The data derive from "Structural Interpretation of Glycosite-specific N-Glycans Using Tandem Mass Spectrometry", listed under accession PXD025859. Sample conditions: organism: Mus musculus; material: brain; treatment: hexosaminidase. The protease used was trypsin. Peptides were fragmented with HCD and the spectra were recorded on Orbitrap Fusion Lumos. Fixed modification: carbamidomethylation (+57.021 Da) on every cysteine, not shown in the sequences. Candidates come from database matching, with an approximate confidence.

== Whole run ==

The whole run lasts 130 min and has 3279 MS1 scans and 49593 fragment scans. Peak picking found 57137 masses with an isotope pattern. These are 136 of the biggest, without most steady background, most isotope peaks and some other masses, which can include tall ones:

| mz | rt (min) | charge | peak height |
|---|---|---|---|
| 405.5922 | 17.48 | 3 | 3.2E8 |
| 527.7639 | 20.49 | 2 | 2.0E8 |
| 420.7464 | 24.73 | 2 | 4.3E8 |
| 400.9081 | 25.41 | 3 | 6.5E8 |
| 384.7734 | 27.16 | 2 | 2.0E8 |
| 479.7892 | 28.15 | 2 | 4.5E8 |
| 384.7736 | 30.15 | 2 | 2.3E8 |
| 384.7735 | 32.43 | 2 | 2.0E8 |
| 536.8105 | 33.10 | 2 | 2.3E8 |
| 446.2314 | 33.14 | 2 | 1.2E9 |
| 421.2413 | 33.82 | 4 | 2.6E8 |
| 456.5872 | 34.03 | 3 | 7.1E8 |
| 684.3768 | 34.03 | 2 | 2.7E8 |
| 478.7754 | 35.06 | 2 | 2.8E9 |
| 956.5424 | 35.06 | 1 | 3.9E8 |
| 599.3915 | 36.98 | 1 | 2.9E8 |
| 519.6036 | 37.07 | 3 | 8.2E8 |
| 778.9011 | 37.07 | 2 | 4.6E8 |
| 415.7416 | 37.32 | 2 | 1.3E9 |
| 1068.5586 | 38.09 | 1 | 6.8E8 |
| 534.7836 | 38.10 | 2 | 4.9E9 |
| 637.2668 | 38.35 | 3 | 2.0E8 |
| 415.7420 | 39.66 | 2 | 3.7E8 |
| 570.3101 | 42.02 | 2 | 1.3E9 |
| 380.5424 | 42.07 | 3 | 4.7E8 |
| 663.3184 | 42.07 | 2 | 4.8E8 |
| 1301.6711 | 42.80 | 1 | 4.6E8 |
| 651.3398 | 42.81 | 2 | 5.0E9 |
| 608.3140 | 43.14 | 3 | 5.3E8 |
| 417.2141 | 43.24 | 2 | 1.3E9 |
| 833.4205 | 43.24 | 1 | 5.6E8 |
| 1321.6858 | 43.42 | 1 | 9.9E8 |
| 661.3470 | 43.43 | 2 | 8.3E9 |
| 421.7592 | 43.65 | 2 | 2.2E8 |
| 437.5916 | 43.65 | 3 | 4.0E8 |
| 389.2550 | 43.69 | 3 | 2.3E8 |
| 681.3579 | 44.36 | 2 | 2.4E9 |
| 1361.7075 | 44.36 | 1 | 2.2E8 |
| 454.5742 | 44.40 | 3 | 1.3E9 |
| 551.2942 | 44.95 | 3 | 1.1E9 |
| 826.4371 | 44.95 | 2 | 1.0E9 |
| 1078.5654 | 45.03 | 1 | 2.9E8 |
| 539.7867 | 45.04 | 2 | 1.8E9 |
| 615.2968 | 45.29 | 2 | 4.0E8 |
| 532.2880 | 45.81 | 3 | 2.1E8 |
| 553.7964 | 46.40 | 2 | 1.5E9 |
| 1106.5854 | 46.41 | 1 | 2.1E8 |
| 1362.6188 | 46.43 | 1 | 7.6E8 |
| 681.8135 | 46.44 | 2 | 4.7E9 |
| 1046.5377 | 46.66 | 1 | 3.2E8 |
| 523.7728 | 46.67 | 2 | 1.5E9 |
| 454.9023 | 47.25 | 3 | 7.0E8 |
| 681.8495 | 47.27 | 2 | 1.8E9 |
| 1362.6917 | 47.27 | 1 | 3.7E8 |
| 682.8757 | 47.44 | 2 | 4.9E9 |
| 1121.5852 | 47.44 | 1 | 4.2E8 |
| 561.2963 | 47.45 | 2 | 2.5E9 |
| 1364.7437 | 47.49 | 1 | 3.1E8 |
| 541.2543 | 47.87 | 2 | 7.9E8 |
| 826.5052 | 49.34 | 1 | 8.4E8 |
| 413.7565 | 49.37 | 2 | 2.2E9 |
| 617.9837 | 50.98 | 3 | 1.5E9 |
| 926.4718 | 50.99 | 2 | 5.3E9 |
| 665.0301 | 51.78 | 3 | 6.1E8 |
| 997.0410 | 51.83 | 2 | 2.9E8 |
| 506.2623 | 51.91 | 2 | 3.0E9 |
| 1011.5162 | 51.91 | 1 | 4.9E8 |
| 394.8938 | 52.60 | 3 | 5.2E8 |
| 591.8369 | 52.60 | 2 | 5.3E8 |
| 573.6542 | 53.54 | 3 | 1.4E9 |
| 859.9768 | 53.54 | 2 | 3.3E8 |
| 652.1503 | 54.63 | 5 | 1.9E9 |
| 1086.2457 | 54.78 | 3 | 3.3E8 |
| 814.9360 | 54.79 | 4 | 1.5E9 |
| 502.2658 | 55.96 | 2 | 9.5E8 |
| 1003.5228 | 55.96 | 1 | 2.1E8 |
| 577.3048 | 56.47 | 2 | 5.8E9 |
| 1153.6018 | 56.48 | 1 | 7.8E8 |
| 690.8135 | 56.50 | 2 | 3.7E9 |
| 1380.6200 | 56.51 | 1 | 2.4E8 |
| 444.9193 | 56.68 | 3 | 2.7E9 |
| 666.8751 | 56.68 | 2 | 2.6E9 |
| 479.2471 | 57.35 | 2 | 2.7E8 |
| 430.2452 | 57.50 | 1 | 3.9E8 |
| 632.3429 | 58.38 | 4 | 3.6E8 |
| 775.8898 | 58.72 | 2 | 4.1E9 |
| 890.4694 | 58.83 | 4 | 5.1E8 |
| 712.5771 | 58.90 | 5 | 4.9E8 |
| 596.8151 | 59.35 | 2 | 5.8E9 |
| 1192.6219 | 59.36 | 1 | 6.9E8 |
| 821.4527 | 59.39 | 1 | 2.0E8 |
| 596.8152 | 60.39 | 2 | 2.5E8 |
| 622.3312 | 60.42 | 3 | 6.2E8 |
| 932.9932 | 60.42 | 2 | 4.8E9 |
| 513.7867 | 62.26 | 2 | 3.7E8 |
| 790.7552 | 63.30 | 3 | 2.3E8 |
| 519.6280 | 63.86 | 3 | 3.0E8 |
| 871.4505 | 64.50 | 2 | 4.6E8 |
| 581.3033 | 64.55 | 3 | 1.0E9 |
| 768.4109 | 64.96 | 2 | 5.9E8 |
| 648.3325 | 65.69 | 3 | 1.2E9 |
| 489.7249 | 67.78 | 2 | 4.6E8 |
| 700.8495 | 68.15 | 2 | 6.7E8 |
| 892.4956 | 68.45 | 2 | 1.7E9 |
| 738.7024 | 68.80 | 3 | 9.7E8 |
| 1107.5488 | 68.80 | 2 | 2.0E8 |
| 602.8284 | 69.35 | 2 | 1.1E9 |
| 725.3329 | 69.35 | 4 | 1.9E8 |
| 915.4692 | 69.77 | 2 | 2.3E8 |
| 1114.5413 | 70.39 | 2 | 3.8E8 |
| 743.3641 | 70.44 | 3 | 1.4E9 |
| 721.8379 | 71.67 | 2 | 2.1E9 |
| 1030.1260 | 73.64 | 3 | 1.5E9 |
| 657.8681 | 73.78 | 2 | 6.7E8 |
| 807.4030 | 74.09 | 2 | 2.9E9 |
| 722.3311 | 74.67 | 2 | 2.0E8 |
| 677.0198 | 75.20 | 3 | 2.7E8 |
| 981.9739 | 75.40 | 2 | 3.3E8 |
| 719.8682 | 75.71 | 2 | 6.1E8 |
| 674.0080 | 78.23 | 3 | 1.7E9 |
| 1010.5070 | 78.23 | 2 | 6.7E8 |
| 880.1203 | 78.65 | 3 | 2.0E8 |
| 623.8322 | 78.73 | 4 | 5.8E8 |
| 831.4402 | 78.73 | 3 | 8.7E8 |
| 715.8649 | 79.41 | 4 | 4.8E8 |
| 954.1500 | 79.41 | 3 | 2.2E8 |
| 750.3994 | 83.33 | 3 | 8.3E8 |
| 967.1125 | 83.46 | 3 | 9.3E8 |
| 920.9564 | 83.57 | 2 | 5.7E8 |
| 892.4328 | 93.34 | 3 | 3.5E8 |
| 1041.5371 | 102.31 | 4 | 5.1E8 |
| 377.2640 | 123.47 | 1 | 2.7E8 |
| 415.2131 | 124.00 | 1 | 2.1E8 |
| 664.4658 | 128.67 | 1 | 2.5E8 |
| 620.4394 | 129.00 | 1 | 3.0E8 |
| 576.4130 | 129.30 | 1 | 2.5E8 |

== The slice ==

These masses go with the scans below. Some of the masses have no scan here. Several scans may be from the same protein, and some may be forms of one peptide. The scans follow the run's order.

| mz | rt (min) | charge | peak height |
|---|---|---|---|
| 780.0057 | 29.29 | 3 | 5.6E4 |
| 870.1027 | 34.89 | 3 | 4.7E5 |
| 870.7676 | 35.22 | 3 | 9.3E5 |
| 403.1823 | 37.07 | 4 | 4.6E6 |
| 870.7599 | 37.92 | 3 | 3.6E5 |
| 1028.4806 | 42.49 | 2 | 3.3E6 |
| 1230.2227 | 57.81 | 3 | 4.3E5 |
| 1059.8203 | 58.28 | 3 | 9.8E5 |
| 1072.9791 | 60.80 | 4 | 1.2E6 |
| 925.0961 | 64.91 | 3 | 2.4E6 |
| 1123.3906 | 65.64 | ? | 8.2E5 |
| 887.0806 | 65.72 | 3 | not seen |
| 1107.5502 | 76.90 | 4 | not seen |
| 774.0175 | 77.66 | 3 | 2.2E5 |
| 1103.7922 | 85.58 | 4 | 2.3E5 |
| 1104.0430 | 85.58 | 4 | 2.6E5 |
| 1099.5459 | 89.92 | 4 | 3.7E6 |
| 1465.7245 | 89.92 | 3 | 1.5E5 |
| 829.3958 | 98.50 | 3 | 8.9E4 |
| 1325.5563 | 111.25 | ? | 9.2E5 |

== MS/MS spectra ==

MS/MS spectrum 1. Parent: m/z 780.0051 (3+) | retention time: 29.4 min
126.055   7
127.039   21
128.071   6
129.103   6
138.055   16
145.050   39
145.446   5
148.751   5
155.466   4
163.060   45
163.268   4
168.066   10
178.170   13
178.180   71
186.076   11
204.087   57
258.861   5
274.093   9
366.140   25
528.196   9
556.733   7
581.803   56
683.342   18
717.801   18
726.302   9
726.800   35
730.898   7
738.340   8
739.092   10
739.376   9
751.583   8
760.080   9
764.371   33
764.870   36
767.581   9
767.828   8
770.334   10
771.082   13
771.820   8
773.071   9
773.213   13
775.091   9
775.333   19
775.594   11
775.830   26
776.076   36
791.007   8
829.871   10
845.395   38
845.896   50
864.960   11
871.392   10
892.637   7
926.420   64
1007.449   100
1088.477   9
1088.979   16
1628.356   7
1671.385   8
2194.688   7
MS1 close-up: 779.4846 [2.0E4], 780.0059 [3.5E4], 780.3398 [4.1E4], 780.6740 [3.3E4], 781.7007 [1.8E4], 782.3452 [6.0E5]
Interpreted peaks: -
Assignment: not identified

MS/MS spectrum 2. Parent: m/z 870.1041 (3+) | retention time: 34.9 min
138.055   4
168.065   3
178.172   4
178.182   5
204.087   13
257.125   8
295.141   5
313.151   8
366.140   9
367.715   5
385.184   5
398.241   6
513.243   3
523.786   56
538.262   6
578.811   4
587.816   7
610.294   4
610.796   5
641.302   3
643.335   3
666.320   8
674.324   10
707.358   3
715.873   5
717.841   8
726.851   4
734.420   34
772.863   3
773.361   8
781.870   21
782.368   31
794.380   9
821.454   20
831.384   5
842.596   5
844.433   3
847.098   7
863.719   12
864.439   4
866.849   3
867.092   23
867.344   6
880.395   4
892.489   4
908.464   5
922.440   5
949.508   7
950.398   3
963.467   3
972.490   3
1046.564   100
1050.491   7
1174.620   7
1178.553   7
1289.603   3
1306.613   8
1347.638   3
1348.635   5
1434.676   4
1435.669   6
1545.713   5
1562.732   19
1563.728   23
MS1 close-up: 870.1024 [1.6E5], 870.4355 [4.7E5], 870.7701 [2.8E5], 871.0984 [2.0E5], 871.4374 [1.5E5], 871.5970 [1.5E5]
Interpreted peaks: 398.241 -> y4, 734.420 -> y8, 367.715 -> y8(2+), 821.454 -> y9, 892.489 -> y10, 949.508 -> y11, 1046.564 -> y12, 523.786 -> y12(2+), 1174.620 -> y13, 587.816 -> y13(2+), 715.873 -> y15(2+), 313.151 -> b4, 538.262 -> b6, 666.320 -> b7, 794.380 -> b8, 922.440 -> b9, 1050.491 -> b10, 1178.553 -> b11, 1306.613 -> b12, 1434.676 -> b13, 1562.732 -> b14, 578.811 -> y13-18(2+), 643.335 -> y14-17(2+), 707.358 -> y15-17(2+), 295.141 -> b4-18, 1545.713 -> b14-17, 257.125 -> internal-QQ, 385.184 -> internal-QQQ, 513.243 -> internal-QQQQ, 610.294 -> internal-PQQQQ, 1435.669 -> b13 iso1, 1563.728 -> b14 iso1
Assignment: GGTPPQQQQQQQQQPGASPPAAPGPK, confident, 99%
From: Glutaminase kidney isoform, mitochondrial (Gls, D3Z7P3)

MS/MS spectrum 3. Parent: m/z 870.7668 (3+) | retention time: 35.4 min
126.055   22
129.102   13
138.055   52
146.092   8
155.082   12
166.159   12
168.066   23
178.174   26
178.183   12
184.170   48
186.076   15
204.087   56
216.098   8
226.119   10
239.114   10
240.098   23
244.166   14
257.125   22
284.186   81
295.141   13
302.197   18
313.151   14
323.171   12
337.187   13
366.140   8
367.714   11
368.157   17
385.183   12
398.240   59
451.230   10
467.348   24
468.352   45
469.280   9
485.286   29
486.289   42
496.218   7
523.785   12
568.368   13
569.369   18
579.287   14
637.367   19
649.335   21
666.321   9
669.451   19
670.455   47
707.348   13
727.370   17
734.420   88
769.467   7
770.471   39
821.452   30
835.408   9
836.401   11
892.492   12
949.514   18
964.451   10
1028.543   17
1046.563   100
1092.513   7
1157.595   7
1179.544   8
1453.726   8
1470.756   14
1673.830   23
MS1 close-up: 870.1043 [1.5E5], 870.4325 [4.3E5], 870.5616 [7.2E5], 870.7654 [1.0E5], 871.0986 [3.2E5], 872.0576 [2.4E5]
Interpreted peaks: 244.166 -> y2, 398.240 -> y4, 469.280 -> y5, 637.367 -> y7, 734.420 -> y8, 367.714 -> y8(2+), 821.452 -> y9, 892.492 -> y10, 949.514 -> y11, 1046.563 -> y12, 523.785 -> y12(2+), 216.098 -> b3, 313.151 -> b4, 666.321 -> b7, 1179.544 -> b11, 129.102 -> y1-18, 1157.595 -> y13-17, 295.141 -> b4-18, 226.119 -> internal-PGA, 323.171 -> internal-PPQ, 337.187 -> internal-PPAA, 385.183 -> internal-QQQ, 451.230 -> internal-PPQQ, 579.287 -> internal-PPQQQ, 707.348 -> internal-PPQQQQ
Assignment: GGTPPQQQQQ(deam)QQQQPGASPPAAPGPK as its M+1 isotope, likely, 75%; GGTPPQQQQQQQQ(deam)QPGASPPAAPGPK as its M+1 isotope, unlikely, 5%; none of these, unlikely, 20%
From: Glutaminase kidney isoform, mitochondrial (Gls, D3Z7P3), if the peptide is right

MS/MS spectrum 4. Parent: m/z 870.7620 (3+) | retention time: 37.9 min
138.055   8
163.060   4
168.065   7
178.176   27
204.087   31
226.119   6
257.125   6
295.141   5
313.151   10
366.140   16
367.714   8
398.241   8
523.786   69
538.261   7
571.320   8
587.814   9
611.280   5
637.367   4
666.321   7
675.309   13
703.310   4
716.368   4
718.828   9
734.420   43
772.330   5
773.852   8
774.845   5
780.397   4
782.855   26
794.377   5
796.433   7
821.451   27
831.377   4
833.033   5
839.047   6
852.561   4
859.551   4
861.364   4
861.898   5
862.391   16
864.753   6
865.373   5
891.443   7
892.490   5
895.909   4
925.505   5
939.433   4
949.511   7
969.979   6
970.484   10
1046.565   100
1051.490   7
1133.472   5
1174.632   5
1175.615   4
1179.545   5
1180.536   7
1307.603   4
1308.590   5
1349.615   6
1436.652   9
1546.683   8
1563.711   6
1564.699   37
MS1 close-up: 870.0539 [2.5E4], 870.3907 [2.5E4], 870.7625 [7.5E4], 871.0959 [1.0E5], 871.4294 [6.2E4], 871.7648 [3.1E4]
Interpreted peaks: 398.241 -> y4, 637.367 -> y7, 734.420 -> y8, 367.714 -> y8(2+), 821.451 -> y9, 892.490 -> y10, 949.511 -> y11, 1046.565 -> y12, 523.786 -> y12(2+), 1174.632 -> y13, 587.814 -> y13(2+), 716.368 -> y15(2+), 780.397 -> y16(2+), 313.151 -> b4, 538.261 -> b6, 666.321 -> b7, 794.377 -> b8, 1051.490 -> b10, 1179.545 -> b11, 1308.590 -> b12, 1436.652 -> b13, 1564.699 -> b14, 295.141 -> b4-18, 1546.683 -> b14-18, 864.753 -> precursor-18(3+), 226.119 -> internal-PQ, 257.125 -> internal-QQ
Assignment: GGTPPQQQQQ(deam)QQ(deam)QQPGASPPAAPGPK, unlikely, 25%; GGTPPQQQQ(deam)QQQ(deam)QQPGASPPAAPGPK, unlikely, 25%; GGTPPQQQQQ(deam)QQQ(deam)QPGASPPAAPGPK, unlikely, 10%; GGTPPQQQQQ(deam)Q(deam)QQQPGASPPAAPGPK, unlikely, 10%; none of these, unlikely, 30%
The fragments leave the site open.
From: Glutaminase kidney isoform, mitochondrial (Gls, D3Z7P3), if the peptide is right

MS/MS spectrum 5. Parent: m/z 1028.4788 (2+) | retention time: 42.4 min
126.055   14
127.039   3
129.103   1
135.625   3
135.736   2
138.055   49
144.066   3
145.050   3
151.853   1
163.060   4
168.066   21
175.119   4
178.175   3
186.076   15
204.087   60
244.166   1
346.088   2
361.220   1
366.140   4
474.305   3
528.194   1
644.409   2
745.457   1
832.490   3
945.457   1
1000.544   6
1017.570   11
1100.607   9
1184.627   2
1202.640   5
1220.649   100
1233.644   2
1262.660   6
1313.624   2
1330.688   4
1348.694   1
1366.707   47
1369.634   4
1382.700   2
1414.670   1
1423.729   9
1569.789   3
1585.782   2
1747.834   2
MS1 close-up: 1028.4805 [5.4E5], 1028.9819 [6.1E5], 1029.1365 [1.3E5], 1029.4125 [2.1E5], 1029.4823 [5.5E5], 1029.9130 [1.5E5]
Interpreted peaks: 175.119 -> y1, 361.220 -> y3, 474.305 -> y4, 644.409 -> y6, 745.457 -> y7, 832.490 -> y8, 138.055 -> ox HexNAc fragment, 144.066 -> ox HexNAc fragment, 168.066 -> ox HexNAc-2H2O, 186.076 -> ox HexNAc-H2O, 204.087 -> ox HexNAc, 366.140 -> ox HexHexNAc, 528.194 -> ox Hex2HexNAc, 1017.570 -> Y0, 1220.649 -> Y1, 1366.707 -> Y1+Fuc, 1423.729 -> Y2, 1569.789 -> Y2+Fuc, 1585.782 -> Y3, 1747.834 -> Y4
Assignment: AN(HexNAc2Hex3Fuc1)STGILSVR, probable, 90%
From: Contactin-2 (Cntn2, Q61330)

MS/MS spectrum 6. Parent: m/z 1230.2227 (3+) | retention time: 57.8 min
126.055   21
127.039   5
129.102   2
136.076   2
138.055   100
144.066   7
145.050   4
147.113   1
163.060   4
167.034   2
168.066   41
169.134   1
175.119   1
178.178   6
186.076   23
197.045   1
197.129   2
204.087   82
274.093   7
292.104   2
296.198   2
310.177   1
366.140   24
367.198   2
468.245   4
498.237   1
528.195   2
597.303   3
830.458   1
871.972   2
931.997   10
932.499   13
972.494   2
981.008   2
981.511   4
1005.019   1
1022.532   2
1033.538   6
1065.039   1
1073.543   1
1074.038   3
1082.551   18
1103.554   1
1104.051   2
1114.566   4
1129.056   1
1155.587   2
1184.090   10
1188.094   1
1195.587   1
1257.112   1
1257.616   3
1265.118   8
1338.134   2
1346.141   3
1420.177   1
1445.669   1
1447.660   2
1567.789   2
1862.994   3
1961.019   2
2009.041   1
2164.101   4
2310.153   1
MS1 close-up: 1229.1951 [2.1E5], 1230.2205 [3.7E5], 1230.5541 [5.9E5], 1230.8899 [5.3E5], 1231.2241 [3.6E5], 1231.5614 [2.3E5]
Interpreted peaks: 147.113 -> y1, 310.177 -> y2, 367.198 -> y3, 468.245 -> y4, 830.458 -> y15(2+), 498.237 -> b4, 597.303 -> b5, 129.102 -> y1-18, 138.055 -> ox HexNAc fragment, 144.066 -> ox HexNAc fragment, 168.066 -> ox HexNAc-2H2O, 186.076 -> ox HexNAc-H2O, 204.087 -> ox HexNAc, 366.140 -> ox HexHexNAc, 528.195 -> ox Hex2HexNAc, 981.008 -> Y0(2+), 1082.551 -> Y1(2+), 1155.587 -> Y1+Fuc(2+), 1184.090 -> Y2(2+), 1257.112 -> Y2+Fuc(2+), 1265.118 -> Y3(2+), 1346.141 -> Y4(2+), 1961.019 -> Y0, 2164.101 -> Y1, 2310.153 -> Y1+Fuc, 169.134 -> internal-PV-28, 197.129 -> internal-PV, 296.198 -> internal-PVV, 136.076 -> imm Y, 981.511 -> Y0(2+) iso1, 1257.616 -> Y2+Fuc(2+) iso1
Assignment: WDPVVPLRNESTVTGYK plus an N-glycan near 1728 Da; its composition is open, probable, 90%
From: Contactin-2 (Cntn2, Q61330)

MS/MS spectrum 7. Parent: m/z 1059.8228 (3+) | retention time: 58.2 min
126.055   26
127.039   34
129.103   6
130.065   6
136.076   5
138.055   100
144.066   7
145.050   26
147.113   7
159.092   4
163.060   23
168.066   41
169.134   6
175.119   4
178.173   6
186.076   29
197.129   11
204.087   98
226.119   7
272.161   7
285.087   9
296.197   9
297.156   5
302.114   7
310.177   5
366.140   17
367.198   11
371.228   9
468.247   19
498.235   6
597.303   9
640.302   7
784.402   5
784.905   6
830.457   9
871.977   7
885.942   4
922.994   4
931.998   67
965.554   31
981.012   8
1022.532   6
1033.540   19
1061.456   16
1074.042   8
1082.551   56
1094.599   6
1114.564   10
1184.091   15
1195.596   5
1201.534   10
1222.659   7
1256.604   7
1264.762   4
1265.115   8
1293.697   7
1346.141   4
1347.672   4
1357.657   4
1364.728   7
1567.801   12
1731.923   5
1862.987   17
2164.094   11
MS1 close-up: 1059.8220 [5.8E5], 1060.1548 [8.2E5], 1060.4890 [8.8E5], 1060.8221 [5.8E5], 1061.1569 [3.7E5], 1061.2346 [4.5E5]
Interpreted peaks: 147.113 -> y1, 310.177 -> y2, 367.198 -> y3, 468.247 -> y4, 1364.728 -> y12, 830.457 -> y15(2+), 302.114 -> b2, 498.235 -> b4, 597.303 -> b5, 129.103 -> y1-18, 138.055 -> ox HexNAc fragment, 144.066 -> ox HexNAc fragment, 168.066 -> ox HexNAc-2H2O, 186.076 -> ox HexNAc-H2O, 204.087 -> ox HexNAc, 366.140 -> ox HexHexNAc, 981.012 -> Y0(2+), 1082.551 -> Y1(2+), 1184.091 -> Y2(2+), 1265.115 -> Y3(2+), 1346.141 -> Y4(2+), 2164.094 -> Y1, 169.134 -> internal-PV-28, 197.129 -> internal-PV, 296.197 -> internal-PVV, 136.076 -> imm Y, 159.092 -> imm W
Assignment: WDPVVPLRN(HexNAc2Hex5)ESTVTGYK, probable, 90%
From: Contactin-2 (Cntn2, Q61330)

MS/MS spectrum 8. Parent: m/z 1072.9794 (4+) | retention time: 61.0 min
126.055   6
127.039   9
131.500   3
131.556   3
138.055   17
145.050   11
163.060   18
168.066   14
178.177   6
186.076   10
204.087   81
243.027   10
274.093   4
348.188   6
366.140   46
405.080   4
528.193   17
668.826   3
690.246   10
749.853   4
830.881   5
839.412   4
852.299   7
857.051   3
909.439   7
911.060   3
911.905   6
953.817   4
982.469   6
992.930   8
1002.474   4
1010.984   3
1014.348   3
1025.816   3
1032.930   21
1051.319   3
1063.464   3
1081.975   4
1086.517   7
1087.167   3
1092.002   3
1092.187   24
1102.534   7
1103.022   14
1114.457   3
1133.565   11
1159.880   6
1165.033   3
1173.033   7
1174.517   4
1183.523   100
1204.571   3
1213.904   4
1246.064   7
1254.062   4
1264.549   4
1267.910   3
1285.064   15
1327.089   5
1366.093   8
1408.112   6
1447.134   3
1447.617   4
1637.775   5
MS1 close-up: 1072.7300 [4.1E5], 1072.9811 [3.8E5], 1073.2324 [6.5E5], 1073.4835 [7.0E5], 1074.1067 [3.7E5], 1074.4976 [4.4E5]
Interpreted peaks: -
Assignment: none found

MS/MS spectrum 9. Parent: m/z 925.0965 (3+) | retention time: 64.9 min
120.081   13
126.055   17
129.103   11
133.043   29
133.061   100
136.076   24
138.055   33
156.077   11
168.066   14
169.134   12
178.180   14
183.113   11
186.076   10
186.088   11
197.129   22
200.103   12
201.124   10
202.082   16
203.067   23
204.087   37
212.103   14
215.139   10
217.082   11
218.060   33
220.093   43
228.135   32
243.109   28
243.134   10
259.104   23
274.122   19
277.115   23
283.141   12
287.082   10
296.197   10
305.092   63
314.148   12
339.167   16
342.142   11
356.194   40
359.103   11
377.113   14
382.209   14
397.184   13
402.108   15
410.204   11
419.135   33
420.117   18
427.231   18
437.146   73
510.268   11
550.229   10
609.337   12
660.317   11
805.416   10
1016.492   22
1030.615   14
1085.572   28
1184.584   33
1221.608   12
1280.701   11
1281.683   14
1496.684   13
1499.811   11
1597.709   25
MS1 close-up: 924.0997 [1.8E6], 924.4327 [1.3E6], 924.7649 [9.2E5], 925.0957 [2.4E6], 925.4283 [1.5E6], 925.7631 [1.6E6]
Interpreted peaks: 133.061 -> y1, 220.093 -> y2, 277.115 -> y3, 437.146 -> y4, 550.229 -> y5, 228.135 -> b2, 356.194 -> b3, 427.231 -> b4, 1085.572 -> b10, 1499.811 -> b14, 202.082 -> y2-18, 203.067 -> y2-17, 259.104 -> y3-18, 419.135 -> y4-18, 420.117 -> y4-17, 339.167 -> b3-17, 410.204 -> b4-17, 510.268 -> b5-18, 609.337 -> b6-18, 183.113 -> internal-TV-18, 186.088 -> internal-GQ, 200.103 -> internal-QA, 201.124 -> internal-TV, 215.139 -> internal-EI-28, 217.082 -> internal-SE, 218.060 -> internal-CG, 243.109 -> internal-NQ, 243.134 -> internal-EI, 274.122 -> internal-IC, 287.082 -> internal-CGS-18, 305.092 -> internal-CGS, 314.148 -> internal-NQA, 359.103 -> internal-CSE-18, 377.113 -> internal-CSE, 120.081 -> imm F, 133.043 -> imm C(cam), 136.076 -> imm Y
Assignment: LNQATVTSNRPGLFYGQCSEICGSN, probable, 90%
From: Cytochrome c oxidase subunit 2 (Mtco2, P00405)

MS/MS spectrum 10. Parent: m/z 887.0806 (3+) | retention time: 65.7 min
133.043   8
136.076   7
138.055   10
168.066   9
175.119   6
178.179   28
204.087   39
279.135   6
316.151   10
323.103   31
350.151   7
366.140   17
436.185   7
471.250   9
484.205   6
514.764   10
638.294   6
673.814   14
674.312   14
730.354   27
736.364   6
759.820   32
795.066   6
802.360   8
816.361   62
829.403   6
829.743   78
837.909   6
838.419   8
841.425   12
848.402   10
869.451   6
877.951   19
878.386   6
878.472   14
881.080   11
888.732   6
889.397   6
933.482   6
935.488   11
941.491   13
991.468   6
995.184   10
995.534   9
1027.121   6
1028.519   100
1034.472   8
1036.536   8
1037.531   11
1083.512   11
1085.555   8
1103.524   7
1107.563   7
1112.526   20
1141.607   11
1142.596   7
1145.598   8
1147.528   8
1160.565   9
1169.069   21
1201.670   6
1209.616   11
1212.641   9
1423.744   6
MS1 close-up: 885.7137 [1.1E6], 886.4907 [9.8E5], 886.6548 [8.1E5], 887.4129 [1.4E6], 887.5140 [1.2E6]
Interpreted peaks: 323.103 -> y3, 436.185 -> y4, 1112.526 -> b20(2+), 1169.069 -> b21(2+), 1103.524 -> b20-18(2+), 1160.565 -> b21-17(2+), 881.080 -> precursor-18(3+), 133.043 -> imm C(cam), 136.076 -> imm Y
Assignment: LNQATVTSNRPGLFYGQCSEICGS, possible, 60%; none of these, possible, 40%
From: Cytochrome c oxidase subunit 2 (Mtco2, P00405), if the peptide is right

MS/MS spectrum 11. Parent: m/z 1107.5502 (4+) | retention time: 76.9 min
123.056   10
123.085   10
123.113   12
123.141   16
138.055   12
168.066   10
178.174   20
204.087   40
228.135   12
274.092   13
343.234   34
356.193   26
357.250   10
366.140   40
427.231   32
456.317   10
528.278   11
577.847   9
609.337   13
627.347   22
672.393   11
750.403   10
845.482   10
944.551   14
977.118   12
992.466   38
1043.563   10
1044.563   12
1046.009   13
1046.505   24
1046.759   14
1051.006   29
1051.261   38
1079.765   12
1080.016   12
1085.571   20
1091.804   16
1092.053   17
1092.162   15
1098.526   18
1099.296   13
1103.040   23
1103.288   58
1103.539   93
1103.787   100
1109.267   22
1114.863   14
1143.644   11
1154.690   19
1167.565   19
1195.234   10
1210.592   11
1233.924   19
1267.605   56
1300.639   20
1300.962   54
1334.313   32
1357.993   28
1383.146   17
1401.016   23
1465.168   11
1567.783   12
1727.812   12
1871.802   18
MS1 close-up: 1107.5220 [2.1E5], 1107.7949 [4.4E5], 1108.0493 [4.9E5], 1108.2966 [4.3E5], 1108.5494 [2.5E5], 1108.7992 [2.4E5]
Relative to scan 9, this peptide measures about 1653.90 Da heavier. Shared peaks include that scan's b2, b3, b4 and b10.
Interpreted peaks: 357.250 -> y3, 456.317 -> y4, 845.482 -> y7, 944.551 -> y8, 1154.690 -> y10, 577.847 -> y10(2+), 1046.009 -> y18(2+), 1210.592 -> y21(2+), 1383.146 -> y24(2+), 1114.863 -> y29(3+), 1233.924 -> y32(3+), 1267.605 -> y33(3+), 1300.639 -> y34(3+), 1334.313 -> y35(3+), 1357.993 -> y36(3+), 228.135 -> b2, 356.193 -> b3, 427.231 -> b4, 528.278 -> b5, 627.347 -> b6, 1085.571 -> b10, 750.403 -> b14(2+), 609.337 -> b6-18, 1103.040 -> precursor-18(4+), 1103.288 -> precursor-17(4+), 1046.505 -> y18(2+) iso1, 1103.539 -> precursor-17(4+) iso1, 1103.787 -> precursor-17(4+) iso2
Assignment: LNQATVTSNRPGLFYGQCSEICGSNHSFM(ox)PIVLEM(ox)VPLK, probable, 90%
From: Cytochrome c oxidase subunit 2 (Mtco2, P00405)

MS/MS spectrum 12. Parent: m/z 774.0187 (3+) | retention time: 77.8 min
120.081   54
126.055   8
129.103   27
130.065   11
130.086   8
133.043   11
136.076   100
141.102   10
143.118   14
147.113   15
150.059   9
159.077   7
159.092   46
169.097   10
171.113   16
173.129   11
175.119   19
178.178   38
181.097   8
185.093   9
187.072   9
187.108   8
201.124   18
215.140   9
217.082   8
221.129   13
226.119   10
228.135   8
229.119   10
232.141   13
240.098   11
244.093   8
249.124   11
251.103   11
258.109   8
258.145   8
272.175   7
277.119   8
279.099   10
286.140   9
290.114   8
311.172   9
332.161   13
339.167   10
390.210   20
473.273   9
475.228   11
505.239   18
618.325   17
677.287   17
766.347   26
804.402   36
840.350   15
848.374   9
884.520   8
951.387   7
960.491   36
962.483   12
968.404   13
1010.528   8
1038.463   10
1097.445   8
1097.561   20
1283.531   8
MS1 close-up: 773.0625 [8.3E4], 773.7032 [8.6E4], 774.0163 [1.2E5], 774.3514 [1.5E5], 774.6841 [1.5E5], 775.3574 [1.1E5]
Interpreted peaks: 175.119 -> y1, 232.141 -> y2, 475.228 -> y4, 677.287 -> y6, 840.350 -> y7, 968.404 -> y8, 1097.445 -> y9, 1283.531 -> y10, 951.387 -> y8-17, 240.098 -> b2-17, 120.081 -> imm F, 136.076 -> imm Y, 159.092 -> imm W
Assignment: QQYQATGFLWEQYSDQDGR, probable, 90%
From: Mannosyl-oligosaccharide glucosidase (Mogs, Q80UM7)

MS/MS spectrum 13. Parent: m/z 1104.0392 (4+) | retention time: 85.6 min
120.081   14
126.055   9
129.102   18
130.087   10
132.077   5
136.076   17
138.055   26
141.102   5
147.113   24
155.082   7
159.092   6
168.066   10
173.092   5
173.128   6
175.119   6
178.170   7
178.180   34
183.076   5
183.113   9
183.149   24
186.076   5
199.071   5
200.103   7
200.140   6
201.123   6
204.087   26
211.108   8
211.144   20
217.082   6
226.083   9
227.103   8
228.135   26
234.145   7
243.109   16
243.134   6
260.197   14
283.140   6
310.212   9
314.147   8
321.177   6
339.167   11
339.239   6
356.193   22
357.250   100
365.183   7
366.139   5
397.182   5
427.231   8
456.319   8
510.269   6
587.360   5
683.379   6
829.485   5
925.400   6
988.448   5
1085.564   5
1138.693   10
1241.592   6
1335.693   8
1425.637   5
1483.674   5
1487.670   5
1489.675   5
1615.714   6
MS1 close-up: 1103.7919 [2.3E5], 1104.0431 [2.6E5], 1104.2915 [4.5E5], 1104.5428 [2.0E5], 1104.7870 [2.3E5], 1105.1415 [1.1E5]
Interpreted peaks: 147.113 -> y1, 260.197 -> y2, 357.250 -> y3, 456.319 -> y4, 587.360 -> y5, 829.485 -> y7, 1138.693 -> y10, 228.135 -> b2, 356.193 -> b3, 427.231 -> b4, 129.102 -> y1-18, 130.087 -> y1-17, 339.239 -> y3-18, 211.108 -> b2-17, 339.167 -> b3-17, 510.269 -> b5-18, 1335.693 -> b13-18, 200.140 -> a2, 155.082 -> internal-PG, 173.092 -> internal-AT, 173.128 -> internal-TV-28, 183.113 -> internal-TV-18, 183.149 -> internal-PI-28, 199.071 -> internal-SE-18, 200.103 -> internal-QA, 201.123 -> internal-TV, 211.144 -> internal-PI, 217.082 -> internal-SE, 243.109 -> internal-NQ, 243.134 -> internal-EI, 310.212 -> internal-PIV, 314.147 -> internal-NQA, 683.379 -> internal-PIVLEM, 120.081 -> imm F, 136.076 -> imm Y
Assignment: LNQATVTSN(deam)RPGLFYGQCSEICGSNHSFM(ox)PIVLEMVPLK as its M+1 isotope, possible, 40%; LNQATVTSNRPGLFYGQ(deam)CSEICGSNHSFM(ox)PIVLEMVPLK as its M+1 isotope, unlikely, 30%; LNQATVTSNRPGLFYGQ(deam)CSEICGSN(deam)HSFM(ox)PIVLEMVPLK, unlikely, 5%; LNQATVTSN(deam)RPGLFYGQCSEICGSN(deam)HSFM(ox)PIVLEMVPLK, unlikely, 5%; none of these, unlikely, 20%
From: Cytochrome c oxidase subunit 2 (Mtco2, P00405)

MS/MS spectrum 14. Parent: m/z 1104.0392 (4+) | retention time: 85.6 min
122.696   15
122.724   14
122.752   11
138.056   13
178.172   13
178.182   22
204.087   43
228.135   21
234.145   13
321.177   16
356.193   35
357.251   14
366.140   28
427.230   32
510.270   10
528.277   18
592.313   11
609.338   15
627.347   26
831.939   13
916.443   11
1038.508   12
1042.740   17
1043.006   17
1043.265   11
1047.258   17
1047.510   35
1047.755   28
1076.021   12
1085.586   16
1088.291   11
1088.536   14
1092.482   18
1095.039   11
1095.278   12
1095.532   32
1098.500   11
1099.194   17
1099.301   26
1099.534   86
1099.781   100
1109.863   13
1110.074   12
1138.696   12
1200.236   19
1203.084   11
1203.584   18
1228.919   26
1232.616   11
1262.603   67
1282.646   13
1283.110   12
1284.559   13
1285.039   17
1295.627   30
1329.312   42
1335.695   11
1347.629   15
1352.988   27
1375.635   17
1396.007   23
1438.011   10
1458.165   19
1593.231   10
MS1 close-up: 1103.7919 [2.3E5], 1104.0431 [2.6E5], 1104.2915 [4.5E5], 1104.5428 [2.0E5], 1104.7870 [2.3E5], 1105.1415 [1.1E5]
Interpreted peaks: 357.251 -> y3, 1138.696 -> y10, 1038.508 -> y18(2+), 1095.039 -> y19(2+), 1203.084 -> y21(2+), 1283.110 -> y22(2+), 1375.635 -> y24(2+), 1109.863 -> y29(3+), 1228.919 -> y32(3+), 1262.603 -> y33(3+), 1295.627 -> y34(3+), 1329.312 -> y35(3+), 1352.988 -> y36(3+), 228.135 -> b2, 356.193 -> b3, 427.230 -> b4, 528.277 -> b5, 627.347 -> b6, 1085.586 -> b10, 831.939 -> b15(2+), 510.270 -> b5-18, 609.338 -> b6-18, 1335.695 -> b13-17, 1099.301 -> precursor-18(4+), 1099.534 -> precursor-17(4+), 1095.532 -> y19(2+) iso1, 1099.781 -> precursor-17(4+) iso1, 1203.584 -> y21(2+) iso1
Assignment: LNQATVTSNRPGLFYGQCSEICGSN(deam)HSFM(ox)PIVLEMVPLK as its M+1 isotope, likely, 80%; none of these, unlikely, 20%
From: Cytochrome c oxidase subunit 2 (Mtco2, P00405), if the peptide is right

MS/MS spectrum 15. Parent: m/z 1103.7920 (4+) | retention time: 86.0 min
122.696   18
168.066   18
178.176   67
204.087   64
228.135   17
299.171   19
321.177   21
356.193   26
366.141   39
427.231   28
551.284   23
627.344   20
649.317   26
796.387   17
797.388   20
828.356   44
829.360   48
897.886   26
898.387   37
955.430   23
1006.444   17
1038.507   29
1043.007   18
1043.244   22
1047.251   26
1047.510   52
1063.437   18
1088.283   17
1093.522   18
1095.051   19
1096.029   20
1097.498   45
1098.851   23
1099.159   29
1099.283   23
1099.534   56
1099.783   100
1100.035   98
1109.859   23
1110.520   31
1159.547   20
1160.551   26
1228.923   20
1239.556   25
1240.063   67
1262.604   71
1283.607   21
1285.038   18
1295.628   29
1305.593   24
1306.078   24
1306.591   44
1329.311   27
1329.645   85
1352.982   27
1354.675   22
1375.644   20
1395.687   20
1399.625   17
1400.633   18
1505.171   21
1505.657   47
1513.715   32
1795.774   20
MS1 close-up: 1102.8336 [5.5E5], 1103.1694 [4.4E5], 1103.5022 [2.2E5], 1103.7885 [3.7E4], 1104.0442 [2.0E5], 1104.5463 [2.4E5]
Interpreted peaks: 1038.507 -> y18(2+), 1095.051 -> y19(2+), 1375.644 -> y24(2+), 1109.859 -> y29(3+), 1228.923 -> y32(3+), 1262.604 -> y33(3+), 1295.628 -> y34(3+), 1329.311 -> y35(3+), 1352.982 -> y36(3+), 1395.687 -> y37(3+), 228.135 -> b2, 356.193 -> b3, 427.231 -> b4, 627.344 -> b6, 1160.551 -> b21-17(2+), 1099.283 -> precursor-18(4+), 1099.534 -> precursor-17(4+), 1099.783 -> precursor-17(4+) iso1, 1100.035 -> precursor-17(4+) iso2, 1329.645 -> y35(3+) iso1
Assignment: LNQATVTSNRPGLFYGQCSEICGSN(deam)HSFM(ox)PIVLEMVPLK, unlikely, 35%; LNQATVTSNRPGLFYGQCSEICGSN(deam)HSFMPIVLEM(ox)VPLK, unlikely, 30%; none of these, unlikely, 35%
The fragments leave the site open.
From: Cytochrome c oxidase subunit 2 (Mtco2, P00405), if the peptide is right

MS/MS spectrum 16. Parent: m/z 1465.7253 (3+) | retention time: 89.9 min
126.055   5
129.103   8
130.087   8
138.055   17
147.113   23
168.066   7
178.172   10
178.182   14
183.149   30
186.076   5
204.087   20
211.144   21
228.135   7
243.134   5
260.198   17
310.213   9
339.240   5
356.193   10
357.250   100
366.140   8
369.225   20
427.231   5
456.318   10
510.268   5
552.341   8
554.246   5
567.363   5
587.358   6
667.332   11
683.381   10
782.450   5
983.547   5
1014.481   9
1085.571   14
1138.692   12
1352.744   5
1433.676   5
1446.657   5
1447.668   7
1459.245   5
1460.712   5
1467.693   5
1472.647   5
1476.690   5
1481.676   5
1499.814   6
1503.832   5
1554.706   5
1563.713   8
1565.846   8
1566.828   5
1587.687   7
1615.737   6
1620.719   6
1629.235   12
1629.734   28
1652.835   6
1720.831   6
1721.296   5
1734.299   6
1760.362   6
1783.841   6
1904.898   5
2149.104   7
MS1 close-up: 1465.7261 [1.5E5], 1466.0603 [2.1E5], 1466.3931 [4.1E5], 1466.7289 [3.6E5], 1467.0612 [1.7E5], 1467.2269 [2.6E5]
Relative to scan 11, the neutral mass is about 32.02 Da lighter. Recurring here: scan 11's b2, b3, b4, b10, y3 and y4.
Interpreted peaks: 147.113 -> y1, 260.198 -> y2, 357.250 -> y3, 456.318 -> y4, 587.358 -> y5, 1138.692 -> y10, 1503.832 -> y13, 228.135 -> b2, 356.193 -> b3, 427.231 -> b4, 1085.571 -> b10, 1446.657 -> b26(2+), 1563.713 -> b28(2+), 1629.235 -> b29(2+), 1734.299 -> b31(2+), 1783.841 -> b32(2+), 1904.898 -> b34(2+), 129.103 -> y1-18, 130.087 -> y1-17, 339.240 -> y3-18, 510.268 -> b5-18, 1481.676 -> b27-17(2+), 1554.706 -> b28-18(2+), 1620.719 -> b29-17(2+), 183.149 -> internal-PI-28, 211.144 -> internal-PI, 243.134 -> internal-EI, 310.213 -> internal-PIV, 552.341 -> internal-PIVLE, 683.381 -> internal-PIVLEM, 1629.734 -> b29(2+) iso1
Assignment: LNQATVTSNRPGLFYGQCSEICGSNHSFMPIVLEMVPLK, probable, 90%
From: Cytochrome c oxidase subunit 2 (Mtco2, P00405)

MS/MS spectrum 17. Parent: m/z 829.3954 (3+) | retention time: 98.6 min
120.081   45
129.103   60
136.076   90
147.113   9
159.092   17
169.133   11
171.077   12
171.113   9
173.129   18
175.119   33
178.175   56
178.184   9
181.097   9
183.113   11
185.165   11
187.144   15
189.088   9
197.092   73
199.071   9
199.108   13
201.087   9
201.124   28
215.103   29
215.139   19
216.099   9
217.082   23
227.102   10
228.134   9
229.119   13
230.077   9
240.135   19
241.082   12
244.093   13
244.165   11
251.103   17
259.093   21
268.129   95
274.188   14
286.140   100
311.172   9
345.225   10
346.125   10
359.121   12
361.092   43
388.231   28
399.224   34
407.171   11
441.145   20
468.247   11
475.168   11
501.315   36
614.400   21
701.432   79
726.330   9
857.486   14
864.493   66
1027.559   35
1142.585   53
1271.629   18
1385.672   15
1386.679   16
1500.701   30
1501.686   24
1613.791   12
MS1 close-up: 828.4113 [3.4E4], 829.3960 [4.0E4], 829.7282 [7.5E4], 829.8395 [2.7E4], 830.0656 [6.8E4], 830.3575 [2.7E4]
Interpreted peaks: 175.119 -> y1, 274.188 -> y2, 388.231 -> y3, 501.315 -> y4, 614.400 -> y5, 701.432 -> y6, 864.493 -> y7, 1027.559 -> y8, 1142.585 -> y9, 1271.629 -> y10, 1385.672 -> y11, 1500.701 -> y12, 1613.791 -> y13, 215.103 -> b2, 286.140 -> b3, 399.224 -> b4, 197.092 -> b2-18, 268.129 -> b3-18, 468.247 -> b5-18, 726.330 -> b7-18, 173.129 -> internal-LS-28, 183.113 -> internal-LS-18, 189.088 -> internal-SE-28, 199.071 -> internal-SE-18, 201.124 -> internal-LS, 216.099 -> internal-NE-28, 217.082 -> internal-SE, 228.134 -> internal-LN, 229.119 -> internal-LD, 230.077 -> internal-DN, 241.082 -> internal-EE-18, 244.093 -> internal-NE, 251.103 -> internal-YS, 259.093 -> internal-EE, 346.125 -> internal-SEE, 359.121 -> internal-DNE, 475.168 -> internal-SEEE, 136.076 -> imm Y, 1386.679 -> y11 iso1
Assignment: (ac)-ATALSEEELDNEDYYSLLNVR, confident, 99%
From: DnaJ homolog subfamily C member 11 (Dnajc11, Q5U458)

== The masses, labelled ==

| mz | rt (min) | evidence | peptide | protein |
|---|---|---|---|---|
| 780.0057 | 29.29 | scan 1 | unknown | - |
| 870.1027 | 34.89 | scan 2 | GGTPPQQQQQQQQQPGASPPAAPGPK | Gls |
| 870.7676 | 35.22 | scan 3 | GGTPPQQQQQ(deam)QQQQPGASPPAAPGPK as its M+1 isotope (uncertain) | Gls, if the peptide is right |
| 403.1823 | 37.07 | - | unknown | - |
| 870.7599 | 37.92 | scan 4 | GGTPPQQQQQ(deam)QQ(deam)QQPGASPPAAPGPK (only a guess) | Gls, if the peptide is right |
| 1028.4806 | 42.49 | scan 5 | AN(HexNAc2Hex3Fuc1)STGILSVR | Cntn2 |
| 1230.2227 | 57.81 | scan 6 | WDPVVPLRNESTVTGYK carrying about 1728 Da of N-glycan of unsettled composition | Cntn2 |
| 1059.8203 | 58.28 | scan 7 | WDPVVPLRN(HexNAc2Hex5)ESTVTGYK | Cntn2 |
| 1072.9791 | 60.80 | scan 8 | unknown | - |
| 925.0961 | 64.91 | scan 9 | LNQATVTSNRPGLFYGQCSEICGSN | Mtco2 |
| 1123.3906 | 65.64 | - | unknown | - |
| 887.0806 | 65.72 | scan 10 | LNQATVTSNRPGLFYGQCSEICGS (uncertain) | Mtco2, if the peptide is right |
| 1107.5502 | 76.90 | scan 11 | LNQATVTSNRPGLFYGQCSEICGSNHSFM(ox)PIVLEM(ox)VPLK | Mtco2 |
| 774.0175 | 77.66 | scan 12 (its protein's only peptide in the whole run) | QQYQATGFLWEQYSDQDGR | Mogs (rests on one peptide) |
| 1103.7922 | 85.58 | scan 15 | LNQATVTSNRPGLFYGQCSEICGSN(deam)HSFM(ox)PIVLEMVPLK (only a guess) | Mtco2, if the peptide is right |
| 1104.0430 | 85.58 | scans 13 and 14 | LNQATVTSNRPGLFYGQCSEICGSN(deam)HSFM(ox)PIVLEMVPLK as its M+1 isotope (uncertain) | Mtco2, if the peptide is right |
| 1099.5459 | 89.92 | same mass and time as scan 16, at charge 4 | LNQATVTSNRPGLFYGQCSEICGSNHSFMPIVLEMVPLK | Mtco2 |
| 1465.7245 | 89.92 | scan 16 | LNQATVTSNRPGLFYGQCSEICGSNHSFMPIVLEMVPLK | Mtco2 |
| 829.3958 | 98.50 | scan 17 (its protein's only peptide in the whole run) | (ac)-ATALSEEELDNEDYYSLLNVR | Dnajc11 (rests on one peptide) |
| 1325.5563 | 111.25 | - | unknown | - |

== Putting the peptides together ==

- Scans 5, 6 and 7: 2 peptides of Contactin-2 (Cntn2, Q61330). These scans cover residues 499-508 and 934-950 of its 1040 residues.
- Scans 9, 11, 13 and 16: 2 peptides of Cytochrome c oxidase subunit 2 (Mtco2, P00405). These scans cover residues 179-217 of its 227 residues. Scans 10, 14 and 15 may belong here too.